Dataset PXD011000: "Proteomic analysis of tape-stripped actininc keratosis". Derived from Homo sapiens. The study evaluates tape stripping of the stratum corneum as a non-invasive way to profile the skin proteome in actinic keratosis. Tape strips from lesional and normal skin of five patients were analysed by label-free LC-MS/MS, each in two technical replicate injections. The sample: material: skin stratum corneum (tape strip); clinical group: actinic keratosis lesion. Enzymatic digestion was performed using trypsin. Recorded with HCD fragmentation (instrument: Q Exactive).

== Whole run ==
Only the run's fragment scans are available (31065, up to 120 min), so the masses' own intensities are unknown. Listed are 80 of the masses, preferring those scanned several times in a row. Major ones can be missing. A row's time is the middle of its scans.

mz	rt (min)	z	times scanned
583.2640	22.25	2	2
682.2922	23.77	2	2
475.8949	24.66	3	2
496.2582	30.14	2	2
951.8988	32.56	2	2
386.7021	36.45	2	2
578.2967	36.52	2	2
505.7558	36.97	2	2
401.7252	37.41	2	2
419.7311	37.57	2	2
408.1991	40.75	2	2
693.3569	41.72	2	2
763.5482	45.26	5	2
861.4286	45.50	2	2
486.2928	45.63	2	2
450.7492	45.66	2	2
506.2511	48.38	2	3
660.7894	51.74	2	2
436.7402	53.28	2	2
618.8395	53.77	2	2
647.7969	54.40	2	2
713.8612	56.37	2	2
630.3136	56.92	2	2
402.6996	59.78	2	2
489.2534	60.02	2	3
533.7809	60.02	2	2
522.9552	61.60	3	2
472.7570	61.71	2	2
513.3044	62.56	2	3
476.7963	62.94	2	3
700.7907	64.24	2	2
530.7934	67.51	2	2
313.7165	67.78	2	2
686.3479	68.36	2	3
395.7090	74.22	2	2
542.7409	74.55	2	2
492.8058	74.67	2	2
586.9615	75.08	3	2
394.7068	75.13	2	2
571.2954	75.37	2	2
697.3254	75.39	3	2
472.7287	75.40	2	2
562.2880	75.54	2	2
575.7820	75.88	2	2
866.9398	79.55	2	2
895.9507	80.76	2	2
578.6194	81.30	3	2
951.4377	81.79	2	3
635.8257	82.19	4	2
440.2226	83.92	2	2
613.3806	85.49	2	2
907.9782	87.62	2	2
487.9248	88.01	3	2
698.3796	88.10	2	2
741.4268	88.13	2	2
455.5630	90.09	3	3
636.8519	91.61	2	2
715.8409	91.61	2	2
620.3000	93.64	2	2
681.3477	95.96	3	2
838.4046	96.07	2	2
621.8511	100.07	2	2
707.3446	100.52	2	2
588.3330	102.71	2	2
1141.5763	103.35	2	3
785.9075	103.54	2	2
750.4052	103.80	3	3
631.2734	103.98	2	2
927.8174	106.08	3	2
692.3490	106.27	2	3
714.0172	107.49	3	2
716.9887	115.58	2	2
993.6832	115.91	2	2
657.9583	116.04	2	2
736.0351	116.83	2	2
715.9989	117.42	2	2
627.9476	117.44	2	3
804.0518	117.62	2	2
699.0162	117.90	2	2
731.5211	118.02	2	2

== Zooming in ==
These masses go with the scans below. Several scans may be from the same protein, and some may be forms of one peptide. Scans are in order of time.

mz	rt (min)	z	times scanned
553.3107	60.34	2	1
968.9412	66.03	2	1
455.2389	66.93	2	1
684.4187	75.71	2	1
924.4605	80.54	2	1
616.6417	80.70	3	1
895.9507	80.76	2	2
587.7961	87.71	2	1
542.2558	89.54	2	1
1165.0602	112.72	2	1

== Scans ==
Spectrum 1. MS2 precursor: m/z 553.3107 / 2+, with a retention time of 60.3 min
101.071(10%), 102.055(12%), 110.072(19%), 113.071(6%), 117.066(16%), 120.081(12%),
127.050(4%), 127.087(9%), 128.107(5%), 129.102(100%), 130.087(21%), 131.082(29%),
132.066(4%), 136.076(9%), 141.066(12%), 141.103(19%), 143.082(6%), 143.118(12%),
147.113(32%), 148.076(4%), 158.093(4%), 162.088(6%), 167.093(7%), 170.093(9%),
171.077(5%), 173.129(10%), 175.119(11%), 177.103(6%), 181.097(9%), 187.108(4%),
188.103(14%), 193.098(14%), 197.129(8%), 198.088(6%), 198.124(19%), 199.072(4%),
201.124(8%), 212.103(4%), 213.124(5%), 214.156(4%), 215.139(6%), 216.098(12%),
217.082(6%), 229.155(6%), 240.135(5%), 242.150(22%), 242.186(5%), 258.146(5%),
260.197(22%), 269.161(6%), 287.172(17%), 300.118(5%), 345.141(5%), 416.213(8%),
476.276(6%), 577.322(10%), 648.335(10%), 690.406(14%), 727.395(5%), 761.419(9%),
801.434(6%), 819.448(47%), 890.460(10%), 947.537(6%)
Leading candidate: (+57.02)-TKELTSELK
Match probability: 0.85
Source protein: Neutrophil gelatinase-associated lipocalin (LCN2, P80188)
Peak annotations:
101.071(10%) ?, 102.055(12%) imm E, 110.072(19%) ?, 113.071(6%) ?, 117.066(16%) ?, 120.081(12%) ?,
127.050(4%) ?, 127.087(9%) ?, 128.107(5%) ?, 129.102(100%) y1-H2O, 130.087(21%) y1-NH3, 131.082(29%) a1,
132.066(4%) ?, 136.076(9%) ?, 141.066(12%) ?, 141.103(19%) ?, 143.082(6%) ?, 143.118(12%) ?,
147.113(32%) y1, 148.076(4%) ?, 158.093(4%) ?, 162.088(6%) ?, 167.093(7%) ?, 170.093(9%) ?,
171.077(5%) ?, 173.129(10%) ?, 175.119(11%) ?, 177.103(6%) ?, 181.097(9%) ?, 187.108(4%) ?,
188.103(14%) ?, 193.098(14%) ?, 197.129(8%) ?, 198.088(6%) ?, 198.124(19%) ?, 199.072(4%) ?,
201.124(8%) ?, 212.103(4%) ?, 213.124(5%) ?, 214.156(4%) ?, 215.139(6%) ?, 216.098(12%) ?,
217.082(6%) ?, 229.155(6%) ?, 240.135(5%) ?, 242.150(22%) ?, 242.186(5%) y2-H2O, 258.146(5%) ?,
260.197(22%) y2, 269.161(6%) b2-H2O, 287.172(17%) b2, 300.118(5%) ?, 345.141(5%) ?, 416.213(8%) b3,
476.276(6%) y4, 577.322(10%) y5, 648.335(10%) ?, 690.406(14%) y6, 727.395(5%) ?, 761.419(9%) ?,
801.434(6%) y7-H2O, 819.448(47%) y7, 890.460(10%) ?, 947.537(6%) y8

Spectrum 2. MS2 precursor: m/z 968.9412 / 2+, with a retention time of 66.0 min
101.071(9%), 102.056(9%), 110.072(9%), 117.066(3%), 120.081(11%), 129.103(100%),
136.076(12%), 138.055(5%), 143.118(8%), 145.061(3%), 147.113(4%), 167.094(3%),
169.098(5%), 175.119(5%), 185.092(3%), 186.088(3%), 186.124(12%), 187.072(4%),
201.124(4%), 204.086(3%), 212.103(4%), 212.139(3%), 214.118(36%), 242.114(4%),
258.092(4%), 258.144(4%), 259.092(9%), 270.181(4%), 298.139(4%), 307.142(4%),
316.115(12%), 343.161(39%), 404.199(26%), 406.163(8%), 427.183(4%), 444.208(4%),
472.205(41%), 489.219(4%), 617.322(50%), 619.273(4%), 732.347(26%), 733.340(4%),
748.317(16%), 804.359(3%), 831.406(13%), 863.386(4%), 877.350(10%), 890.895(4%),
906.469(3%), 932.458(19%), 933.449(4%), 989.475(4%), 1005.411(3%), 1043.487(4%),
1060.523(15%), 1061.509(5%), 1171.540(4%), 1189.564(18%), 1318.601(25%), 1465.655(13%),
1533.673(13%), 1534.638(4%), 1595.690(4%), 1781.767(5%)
Leading candidate: (+57.02)-VGEEFEEQTVDGRPC(+57.02)K
Match probability: 0.90
Source protein: Cellular retinoic acid-binding protein 2 (CRABP2, P29373)
Peak annotations:
101.071(9%) imm Q, 102.056(9%) imm E, 110.072(9%) ?, 117.066(3%) ?, 120.081(11%) imm F, 129.103(100%) a1,
136.076(12%) ?, 138.055(5%) ?, 143.118(8%) ?, 145.061(3%) ?, 147.113(4%) y1, 167.094(3%) ?,
169.098(5%) ?, 175.119(5%) ?, 185.092(3%) ?, 186.088(3%) ?, 186.124(12%) a2, 187.072(4%) int GE,
201.124(4%) int TV, 204.086(3%) ?, 212.103(4%) ?, 212.139(3%) ?, 214.118(36%) b2, 242.114(4%) ?,
258.092(4%) int PC(+57.02), 258.144(4%) ?, 259.092(9%) int EE, 270.181(4%) ?, 298.139(4%) ?, 307.142(4%) y2,
316.115(12%) int GEE, 343.161(39%) b3, 404.199(26%) y3, 406.163(8%) int EEF, 427.183(4%) ?, 444.208(4%) a4,
472.205(41%) b4, 489.219(4%) ?, 617.322(50%) y5, 619.273(4%) b5, 732.347(26%) y6, 733.340(4%) y12++,
748.317(16%) b6, 804.359(3%) ?, 831.406(13%) y7, 863.386(4%) ?, 877.350(10%) b7, 890.895(4%) y15++,
906.469(3%) ?, 932.458(19%) y8, 933.449(4%) ?, 989.475(4%) ?, 1005.411(3%) b8, 1043.487(4%) y9-NH3,
1060.523(15%) y9, 1061.509(5%) ?, 1171.540(4%) y10-H2O, 1189.564(18%) y10, 1318.601(25%) y11, 1465.655(13%) y12,
1533.673(13%) b13, 1534.638(4%) ?, 1595.690(4%) ?, 1781.767(5%) ?

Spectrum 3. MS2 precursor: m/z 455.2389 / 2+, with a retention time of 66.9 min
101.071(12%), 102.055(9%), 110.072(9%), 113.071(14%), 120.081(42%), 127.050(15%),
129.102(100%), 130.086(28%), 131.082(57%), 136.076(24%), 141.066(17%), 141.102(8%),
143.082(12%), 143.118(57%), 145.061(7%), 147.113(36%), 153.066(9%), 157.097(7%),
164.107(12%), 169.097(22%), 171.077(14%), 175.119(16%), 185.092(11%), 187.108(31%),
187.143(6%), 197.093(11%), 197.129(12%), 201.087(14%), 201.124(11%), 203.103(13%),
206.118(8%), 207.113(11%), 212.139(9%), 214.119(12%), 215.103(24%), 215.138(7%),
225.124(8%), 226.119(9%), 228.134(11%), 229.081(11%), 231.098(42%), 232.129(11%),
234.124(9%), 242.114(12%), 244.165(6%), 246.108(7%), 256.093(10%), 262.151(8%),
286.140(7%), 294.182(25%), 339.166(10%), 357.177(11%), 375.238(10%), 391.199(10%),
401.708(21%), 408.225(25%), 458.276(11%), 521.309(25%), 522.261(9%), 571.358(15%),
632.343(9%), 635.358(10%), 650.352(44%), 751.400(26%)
Leading candidate: (+57.02)-TTEINFK
Match probability: 0.90
Source protein: Cellular retinoic acid-binding protein 2 (CRABP2, P29373) (or a close relative)
Peak annotations:
101.071(12%) ?, 102.055(9%) imm E, 110.072(9%) ?, 113.071(14%) ?, 120.081(42%) imm F, 127.050(15%) ?,
129.102(100%) y1-H2O, 130.086(28%) y1-NH3, 131.082(57%) a1, 136.076(24%) ?, 141.066(17%) ?, 141.102(8%) ?,
143.082(12%) ?, 143.118(57%) ?, 145.061(7%) ?, 147.113(36%) y1, 153.066(9%) ?, 157.097(7%) ?,
164.107(12%) ?, 169.097(22%) ?, 171.077(14%) ?, 175.119(16%) ?, 185.092(11%) ?, 187.108(31%) ?,
187.143(6%) ?, 197.093(11%) ?, 197.129(12%) ?, 201.087(14%) ?, 201.124(11%) ?, 203.103(13%) ?,
206.118(8%) ?, 207.113(11%) ?, 212.139(9%) ?, 214.119(12%) ?, 215.103(24%) ?, 215.138(7%) ?,
225.124(8%) ?, 226.119(9%) ?, 228.134(11%) ?, 229.081(11%) ?, 231.098(42%) ?, 232.129(11%) a2,
234.124(9%) ?, 242.114(12%) b2-H2O, 244.165(6%) ?, 246.108(7%) ?, 256.093(10%) ?, 262.151(8%) ?,
286.140(7%) ?, 294.182(25%) y2, 339.166(10%) int EIN-H2O, 357.177(11%) int EIN, 375.238(10%) ?, 391.199(10%) y3-NH3,
401.708(21%) ?, 408.225(25%) y3, 458.276(11%) ?, 521.309(25%) y4, 522.261(9%) ?, 571.358(15%) ?,
632.343(9%) y5-H2O, 635.358(10%) ?, 650.352(44%) y5, 751.400(26%) y6

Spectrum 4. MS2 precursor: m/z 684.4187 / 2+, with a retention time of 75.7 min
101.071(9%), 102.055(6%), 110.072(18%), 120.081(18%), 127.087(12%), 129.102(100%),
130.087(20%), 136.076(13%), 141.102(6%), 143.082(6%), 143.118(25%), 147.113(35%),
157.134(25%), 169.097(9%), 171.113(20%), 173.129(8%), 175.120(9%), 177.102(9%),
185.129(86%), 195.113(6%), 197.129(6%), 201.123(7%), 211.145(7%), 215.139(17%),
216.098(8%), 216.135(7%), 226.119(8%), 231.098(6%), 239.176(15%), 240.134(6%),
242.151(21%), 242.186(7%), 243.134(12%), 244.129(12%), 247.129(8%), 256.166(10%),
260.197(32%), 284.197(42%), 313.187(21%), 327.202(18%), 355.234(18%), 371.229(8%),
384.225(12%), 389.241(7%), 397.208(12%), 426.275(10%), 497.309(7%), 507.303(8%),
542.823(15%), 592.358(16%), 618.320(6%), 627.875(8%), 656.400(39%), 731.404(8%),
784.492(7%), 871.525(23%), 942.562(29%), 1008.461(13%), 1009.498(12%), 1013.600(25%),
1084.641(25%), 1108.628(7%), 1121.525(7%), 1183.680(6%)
Leading candidate: IAVAAASKPAVEIK
Match probability: 0.99
Source protein: Cellular retinoic acid-binding protein 2 (CRABP2, P29373)
Peak annotations:
101.071(9%) ?, 102.055(6%) imm E, 110.072(18%) ?, 120.081(18%) ?, 127.087(12%) ?, 129.102(100%) y1-H2O,
130.087(20%) y1-NH3, 136.076(13%) ?, 141.102(6%) int PA-CO, 143.082(6%) int AA, 143.118(25%) int AV-CO, 147.113(35%) y1,
157.134(25%) a2, 169.097(9%) int PA, 171.113(20%) int AV, 173.129(8%) ?, 175.120(9%) ?, 177.102(9%) ?,
185.129(86%) b2, 195.113(6%) ?, 197.129(6%) ?, 201.123(7%) ?, 211.145(7%) ?, 215.139(17%) int EI-CO,
216.098(8%) ?, 216.135(7%) int SK, 226.119(8%) ?, 231.098(6%) ?, 239.176(15%) ?, 240.134(6%) ?,
242.151(21%) int AVA, 242.186(7%) y2-H2O, 243.134(12%) int EI, 244.129(12%) ?, 247.129(8%) ?, 256.166(10%) ?,
260.197(32%) y2, 284.197(42%) b3, 313.187(21%) int SKP, 327.202(18%) ?, 355.234(18%) b4, 371.229(8%) y3-H2O,
384.225(12%) int ASKP, 389.241(7%) y3, 397.208(12%) int PAVE, 426.275(10%) b5, 497.309(7%) b6, 507.303(8%) y10++,
542.823(15%) y11++, 592.358(16%) y12++, 618.320(6%) ?, 627.875(8%) y13++, 656.400(39%) y6, 731.404(8%) ?,
784.492(7%) y7, 871.525(23%) y8, 942.562(29%) y9, 1008.461(13%) ?, 1009.498(12%) ?, 1013.600(25%) y10,
1084.641(25%) y11, 1108.628(7%) b12, 1121.525(7%) ?, 1183.680(6%) ?

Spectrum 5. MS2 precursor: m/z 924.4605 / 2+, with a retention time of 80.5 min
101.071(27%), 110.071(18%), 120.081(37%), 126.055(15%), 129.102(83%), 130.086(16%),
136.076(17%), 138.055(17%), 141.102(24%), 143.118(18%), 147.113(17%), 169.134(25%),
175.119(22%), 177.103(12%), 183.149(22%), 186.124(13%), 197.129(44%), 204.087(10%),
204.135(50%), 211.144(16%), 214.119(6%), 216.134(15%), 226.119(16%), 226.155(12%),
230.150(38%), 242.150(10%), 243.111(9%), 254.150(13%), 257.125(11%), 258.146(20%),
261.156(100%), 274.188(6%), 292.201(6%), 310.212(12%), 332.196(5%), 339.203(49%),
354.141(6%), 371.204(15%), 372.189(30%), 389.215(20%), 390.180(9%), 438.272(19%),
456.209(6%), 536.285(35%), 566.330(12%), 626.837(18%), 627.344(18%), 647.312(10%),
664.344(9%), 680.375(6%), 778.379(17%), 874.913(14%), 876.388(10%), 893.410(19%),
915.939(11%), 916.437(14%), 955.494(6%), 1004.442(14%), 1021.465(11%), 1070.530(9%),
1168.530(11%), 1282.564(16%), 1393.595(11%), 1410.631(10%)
Leading candidate: no reliable match

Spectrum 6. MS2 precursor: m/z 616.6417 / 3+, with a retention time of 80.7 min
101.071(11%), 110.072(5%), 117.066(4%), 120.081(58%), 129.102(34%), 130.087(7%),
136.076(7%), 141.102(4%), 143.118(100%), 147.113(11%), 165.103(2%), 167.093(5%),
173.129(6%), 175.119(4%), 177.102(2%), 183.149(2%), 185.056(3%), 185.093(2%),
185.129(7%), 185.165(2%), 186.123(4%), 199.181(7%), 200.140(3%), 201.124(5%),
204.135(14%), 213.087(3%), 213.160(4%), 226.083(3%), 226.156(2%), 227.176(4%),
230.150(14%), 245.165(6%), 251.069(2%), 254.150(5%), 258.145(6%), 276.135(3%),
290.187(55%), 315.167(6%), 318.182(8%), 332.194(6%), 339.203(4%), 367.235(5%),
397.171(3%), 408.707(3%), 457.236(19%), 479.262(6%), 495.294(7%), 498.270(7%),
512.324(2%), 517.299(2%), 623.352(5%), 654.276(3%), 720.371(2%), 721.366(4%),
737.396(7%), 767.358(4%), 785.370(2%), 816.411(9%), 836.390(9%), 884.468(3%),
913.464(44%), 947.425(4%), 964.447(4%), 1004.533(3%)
Leading candidate: (+57.02)-VPLQQNFQDNQFQGK
Match probability: 0.70
Source protein: Neutrophil gelatinase-associated lipocalin (LCN2, P80188), if the peptide is right
Peak annotations:
101.071(11%) imm Q, 110.072(5%) ?, 117.066(4%) ?, 120.081(58%) imm F, 129.102(34%) a1, 130.087(7%) y1-NH3,
136.076(7%) ?, 141.102(4%) ?, 143.118(100%) ?, 147.113(11%) y1, 165.103(2%) ?, 167.093(5%) ?,
173.129(6%) ?, 175.119(4%) ?, 177.102(2%) ?, 183.149(2%) ?, 185.056(3%) ?, 185.093(2%) ?,
185.129(7%) ?, 185.165(2%) ?, 186.123(4%) y2-H2O, 199.181(7%) ?, 200.140(3%) ?, 201.124(5%) ?,
204.135(14%) y2, 213.087(3%) ?, 213.160(4%) ?, 226.083(3%) ?, 226.156(2%) a2, 227.176(4%) ?,
230.150(14%) ?, 245.165(6%) ?, 251.069(2%) ?, 254.150(5%) b2, 258.145(6%) ?, 276.135(3%) ?,
290.187(55%) ?, 315.167(6%) y3-NH3, 318.182(8%) ?, 332.194(6%) y3, 339.203(4%) int PLQ, 367.235(5%) b3,
397.171(3%) ?, 408.707(3%) ?, 457.236(19%) ?, 479.262(6%) y4, 495.294(7%) b4, 498.270(7%) ?,
512.324(2%) ?, 517.299(2%) ?, 623.352(5%) b5, 654.276(3%) ?, 720.371(2%) b6-NH3, 721.366(4%) y6,
737.396(7%) b6, 767.358(4%) ?, 785.370(2%) ?, 816.411(9%) ?, 836.390(9%) y7, 884.468(3%) b7,
913.464(44%) ?, 947.425(4%) y8-NH3, 964.447(4%) y8, 1004.533(3%) ?

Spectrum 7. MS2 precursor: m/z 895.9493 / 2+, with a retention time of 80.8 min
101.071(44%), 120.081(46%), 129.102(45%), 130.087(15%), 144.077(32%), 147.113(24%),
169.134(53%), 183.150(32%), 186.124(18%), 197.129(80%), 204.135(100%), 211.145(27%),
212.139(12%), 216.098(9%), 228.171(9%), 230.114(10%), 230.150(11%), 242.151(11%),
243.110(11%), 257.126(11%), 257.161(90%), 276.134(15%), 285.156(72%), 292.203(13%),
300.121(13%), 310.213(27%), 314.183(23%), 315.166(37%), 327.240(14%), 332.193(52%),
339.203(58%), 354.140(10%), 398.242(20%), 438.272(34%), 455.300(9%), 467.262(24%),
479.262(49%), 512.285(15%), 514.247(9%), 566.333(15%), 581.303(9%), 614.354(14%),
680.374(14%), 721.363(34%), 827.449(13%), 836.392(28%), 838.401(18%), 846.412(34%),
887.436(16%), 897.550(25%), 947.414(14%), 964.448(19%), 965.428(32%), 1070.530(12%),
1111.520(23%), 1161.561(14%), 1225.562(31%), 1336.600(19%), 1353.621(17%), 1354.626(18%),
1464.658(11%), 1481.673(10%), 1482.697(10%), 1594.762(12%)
Leading candidate: VPLQQNFQDNQFQGK
Match probability: 0.99
Source protein: Neutrophil gelatinase-associated lipocalin (LCN2, P80188)
Peak annotations:
101.071(44%) imm Q, 120.081(46%) imm F, 129.102(45%) y1-H2O, 130.087(15%) y1-NH3, 144.077(32%) ?, 147.113(24%) y1,
169.134(53%) a2, 183.150(32%) int PL-CO, 186.124(18%) y2-H2O, 197.129(80%) b2, 204.135(100%) y2, 211.145(27%) int PL,
212.139(12%) ?, 216.098(9%) ?, 228.171(9%) ?, 230.114(10%) ?, 230.150(11%) ?, 242.151(11%) int LQ,
243.110(11%) int QN, 257.126(11%) int QQ, 257.161(90%) ?, 276.134(15%) int FQ, 285.156(72%) ?, 292.203(13%) b3-H2O,
300.121(13%) ?, 310.213(27%) b3, 314.183(23%) y3-H2O, 315.166(37%) y3-NH3, 327.240(14%) ?, 332.193(52%) y3,
339.203(58%) int PLQ, 354.140(10%) ?, 398.242(20%) ?, 438.272(34%) b4, 455.300(9%) ?, 467.262(24%) int PLQQ,
479.262(49%) y4, 512.285(15%) ?, 514.247(9%) ?, 566.333(15%) b5, 581.303(9%) int PLQQN, 614.354(14%) ?,
680.374(14%) b6, 721.363(34%) y6, 827.449(13%) b7, 836.392(28%) y7, 838.401(18%) ?, 846.412(34%) y14++,
887.436(16%) p-NH3++, 897.550(25%) ?, 947.414(14%) ?, 964.448(19%) y8, 965.428(32%) ?, 1070.530(12%) b9,
1111.520(23%) y9, 1161.561(14%) ?, 1225.562(31%) y10, 1336.600(19%) y11-NH3, 1353.621(17%) y11, 1354.626(18%) y11 isotope,
1464.658(11%) y12-NH3, 1481.673(10%) y12, 1482.697(10%) ?, 1594.762(12%) y13

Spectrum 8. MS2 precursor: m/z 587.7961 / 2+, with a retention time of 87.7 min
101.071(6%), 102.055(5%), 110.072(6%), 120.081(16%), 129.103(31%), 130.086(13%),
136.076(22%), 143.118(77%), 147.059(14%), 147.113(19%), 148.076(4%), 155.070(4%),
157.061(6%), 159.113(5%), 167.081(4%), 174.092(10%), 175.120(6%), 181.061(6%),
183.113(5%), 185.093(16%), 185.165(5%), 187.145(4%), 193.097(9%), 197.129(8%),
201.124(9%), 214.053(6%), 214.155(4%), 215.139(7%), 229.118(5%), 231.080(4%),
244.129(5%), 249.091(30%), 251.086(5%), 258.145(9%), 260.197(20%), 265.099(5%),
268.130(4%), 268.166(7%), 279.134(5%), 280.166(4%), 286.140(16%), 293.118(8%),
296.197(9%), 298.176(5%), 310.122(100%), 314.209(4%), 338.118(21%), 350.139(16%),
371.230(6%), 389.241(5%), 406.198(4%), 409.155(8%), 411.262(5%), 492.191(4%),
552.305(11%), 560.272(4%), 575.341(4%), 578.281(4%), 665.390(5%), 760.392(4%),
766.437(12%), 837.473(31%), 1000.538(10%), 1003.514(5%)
Leading candidate: (+43.01)-MYATIYELK
Match probability: 0.85
Source protein: Neutrophil gelatinase-associated lipocalin (LCN2, P80188)
Peak annotations:
101.071(6%) ?, 102.055(5%) imm E, 110.072(6%) ?, 120.081(16%) ?, 129.103(31%) y1-H2O, 130.086(13%) y1-NH3,
136.076(22%) imm Y, 143.118(77%) ?, 147.059(14%) a1, 147.113(19%) y1, 148.076(4%) ?, 155.070(4%) ?,
157.061(6%) ?, 159.113(5%) ?, 167.081(4%) ?, 174.092(10%) ?, 175.120(6%) ?, 181.061(6%) ?,
183.113(5%) ?, 185.093(16%) ?, 185.165(5%) ?, 187.145(4%) int TI-CO, 193.097(9%) ?, 197.129(8%) int TI-H2O,
201.124(9%) ?, 214.053(6%) ?, 214.155(4%) ?, 215.139(7%) int TI, 229.118(5%) ?, 231.080(4%) ?,
244.129(5%) ?, 249.091(30%) ?, 251.086(5%) ?, 258.145(9%) ?, 260.197(20%) y2, 265.099(5%) ?,
268.130(4%) ?, 268.166(7%) ?, 279.134(5%) ?, 280.166(4%) ?, 286.140(16%) ?, 293.118(8%) ?,
296.197(9%) ?, 298.176(5%) ?, 310.122(100%) a2, 314.209(4%) ?, 338.118(21%) b2, 350.139(16%) ?,
371.230(6%) y3-H2O, 389.241(5%) y3, 406.198(4%) int IYE, 409.155(8%) b3, 411.262(5%) ?, 492.191(4%) b4-H2O,
552.305(11%) y4, 560.272(4%) ?, 575.341(4%) ?, 578.281(4%) ?, 665.390(5%) y5, 760.392(4%) ?,
766.437(12%) y6, 837.473(31%) y7, 1000.538(10%) y8, 1003.514(5%) ?

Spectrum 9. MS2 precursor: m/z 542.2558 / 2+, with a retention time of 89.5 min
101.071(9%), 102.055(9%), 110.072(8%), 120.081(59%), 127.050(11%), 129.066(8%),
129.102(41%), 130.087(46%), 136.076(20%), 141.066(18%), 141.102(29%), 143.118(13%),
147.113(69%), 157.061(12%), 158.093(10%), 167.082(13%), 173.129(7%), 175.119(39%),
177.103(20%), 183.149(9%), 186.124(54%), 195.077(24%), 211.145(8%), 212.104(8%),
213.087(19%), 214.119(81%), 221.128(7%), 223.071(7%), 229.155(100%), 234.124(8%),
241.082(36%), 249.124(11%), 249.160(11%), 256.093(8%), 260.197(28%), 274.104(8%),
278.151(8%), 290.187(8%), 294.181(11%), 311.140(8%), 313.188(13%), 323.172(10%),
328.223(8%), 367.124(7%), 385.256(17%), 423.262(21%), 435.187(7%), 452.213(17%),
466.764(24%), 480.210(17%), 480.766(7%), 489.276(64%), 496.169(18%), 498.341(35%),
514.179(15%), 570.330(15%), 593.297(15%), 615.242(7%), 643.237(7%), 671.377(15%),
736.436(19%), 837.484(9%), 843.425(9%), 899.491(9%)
Leading candidate: (-17.03)-QEGDTFYIK
Match probability: 0.99
Source protein: Cellular retinoic acid-binding protein 2 (CRABP2, P29373)
Peak annotations:
101.071(9%) imm Q, 102.055(9%) imm E, 110.072(8%) ?, 120.081(59%) imm F, 127.050(11%) ?, 129.066(8%) ?,
129.102(41%) y1-H2O, 130.087(46%) y1-NH3, 136.076(20%) imm Y, 141.066(18%) ?, 141.102(29%) ?, 143.118(13%) ?,
147.113(69%) y1, 157.061(12%) ?, 158.093(10%) ?, 167.082(13%) ?, 173.129(7%) ?, 175.119(39%) ?,
177.103(20%) ?, 183.149(9%) ?, 186.124(54%) ?, 195.077(24%) ?, 211.145(8%) ?, 212.104(8%) ?,
213.087(19%) a2, 214.119(81%) ?, 221.128(7%) ?, 223.071(7%) b2-H2O, 229.155(100%) ?, 234.124(8%) ?,
241.082(36%) b2, 249.124(11%) ?, 249.160(11%) ?, 256.093(8%) int GDT-H2O, 260.197(28%) y2, 274.104(8%) int GDT,
278.151(8%) ?, 290.187(8%) ?, 294.181(11%) ?, 311.140(8%) ?, 313.188(13%) ?, 323.172(10%) ?,
328.223(8%) ?, 367.124(7%) ?, 385.256(17%) ?, 423.262(21%) y3, 435.187(7%) ?, 452.213(17%) ?,
466.764(24%) ?, 480.210(17%) ?, 480.766(7%) ?, 489.276(64%) ?, 496.169(18%) b5-H2O, 498.341(35%) ?,
514.179(15%) b5, 570.330(15%) y4, 593.297(15%) ?, 615.242(7%) ?, 643.237(7%) b6-H2O, 671.377(15%) y5,
736.436(19%) ?, 837.484(9%) ?, 843.425(9%) y7, 899.491(9%) ?

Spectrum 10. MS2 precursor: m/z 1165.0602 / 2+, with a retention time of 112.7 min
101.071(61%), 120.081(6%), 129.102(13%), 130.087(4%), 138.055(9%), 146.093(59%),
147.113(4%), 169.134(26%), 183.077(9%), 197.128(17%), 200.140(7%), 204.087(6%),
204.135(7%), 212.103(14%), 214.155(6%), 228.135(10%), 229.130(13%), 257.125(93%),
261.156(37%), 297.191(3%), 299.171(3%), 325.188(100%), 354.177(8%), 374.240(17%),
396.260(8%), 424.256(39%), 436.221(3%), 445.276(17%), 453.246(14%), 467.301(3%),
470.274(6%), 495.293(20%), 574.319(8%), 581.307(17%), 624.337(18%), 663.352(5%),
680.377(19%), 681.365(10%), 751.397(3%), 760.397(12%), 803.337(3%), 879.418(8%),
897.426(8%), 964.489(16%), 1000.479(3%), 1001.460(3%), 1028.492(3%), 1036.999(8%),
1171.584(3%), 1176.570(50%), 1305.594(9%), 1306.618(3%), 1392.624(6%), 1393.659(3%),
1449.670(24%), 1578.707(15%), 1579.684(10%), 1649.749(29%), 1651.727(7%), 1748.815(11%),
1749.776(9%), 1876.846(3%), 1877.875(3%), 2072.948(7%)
Leading candidate: (+57.02)-AQPVQVAEGSEPDGFWEALGGK
Match probability: 0.60
Source protein: Gelsolin (GSN, P06396), if the peptide is right
Peak annotations:
101.071(61%) a1, 120.081(6%) imm F, 129.102(13%) y1-H2O, 130.087(4%) y1-NH3, 138.055(9%) ?, 146.093(59%) ?,
147.113(4%) y1, 169.134(26%) int PV-CO, 183.077(9%) ?, 197.128(17%) int PV, 200.140(7%) int VQ-CO, 204.087(6%) ?,
204.135(7%) y2, 212.103(14%) ?, 214.155(6%) ?, 228.135(10%) int VQ, 229.130(13%) a2, 257.125(93%) b2,
261.156(37%) y3, 297.191(3%) ?, 299.171(3%) int QVA, 325.188(100%) int QPV, 354.177(8%) b3, 374.240(17%) y4,
396.260(8%) ?, 424.256(39%) int PVQV, 436.221(3%) b4-NH3, 445.276(17%) y5, 453.246(14%) b4, 467.301(3%) ?,
470.274(6%) ?, 495.293(20%) int PVQVA, 574.319(8%) y6, 581.307(17%) b5, 624.337(18%) int PVQVAE, 663.352(5%) b6-NH3,
680.377(19%) b6, 681.365(10%) ?, 751.397(3%) ?, 760.397(12%) y7, 803.337(3%) ?, 879.418(8%) ?,
897.426(8%) ?, 964.489(16%) y9, 1000.479(3%) ?, 1001.460(3%) ?, 1028.492(3%) y20-NH3++, 1036.999(8%) y20++,
1171.584(3%) ?, 1176.570(50%) y11, 1305.594(9%) ?, 1306.618(3%) ?, 1392.624(6%) ?, 1393.659(3%) ?,
1449.670(24%) y14, 1578.707(15%) y15, 1579.684(10%) ?, 1649.749(29%) y16, 1651.727(7%) ?, 1748.815(11%) y17,
1749.776(9%) ?, 1876.846(3%) ?, 1877.875(3%) ?, 2072.948(7%) ?

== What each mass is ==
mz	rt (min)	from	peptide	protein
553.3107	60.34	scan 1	(+57.02)-TKELTSELK	LCN2
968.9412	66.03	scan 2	(+57.02)-VGEEFEEQTVDGRPC(+57.02)K	CRABP2
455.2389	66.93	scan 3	(+57.02)-TTEINFK	CRABP2 (or a close relative)
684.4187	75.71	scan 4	IAVAAASKPAVEIK	CRABP2
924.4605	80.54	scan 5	no label	-
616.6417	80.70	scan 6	(+57.02)-VPLQQNFQDNQFQGK (uncertain)	LCN2, if the peptide is right
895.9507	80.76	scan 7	VPLQQNFQDNQFQGK	LCN2
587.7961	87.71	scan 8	(+43.01)-MYATIYELK	LCN2
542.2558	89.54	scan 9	(-17.03)-QEGDTFYIK	CRABP2
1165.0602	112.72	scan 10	(+57.02)-AQPVQVAEGSEPDGFWEALGGK (uncertain)	GSN, if the peptide is right

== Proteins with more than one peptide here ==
- Scans 1, 7 and 8: 3 peptides of Neutrophil gelatinase-associated lipocalin (LCN2, P80188). These scans cover residues 36-50, 71-79 and 161-169 of its 198 residues. Scan 6 may belong here too.
- Scans 2, 3, 4 and 9: 4 peptides of Cellular retinoic acid-binding protein 2 (CRABP2, P29373). These scans cover residues 32-54 and 61-83 of its 138 residues. 1 of the peptides could also come from a close relative.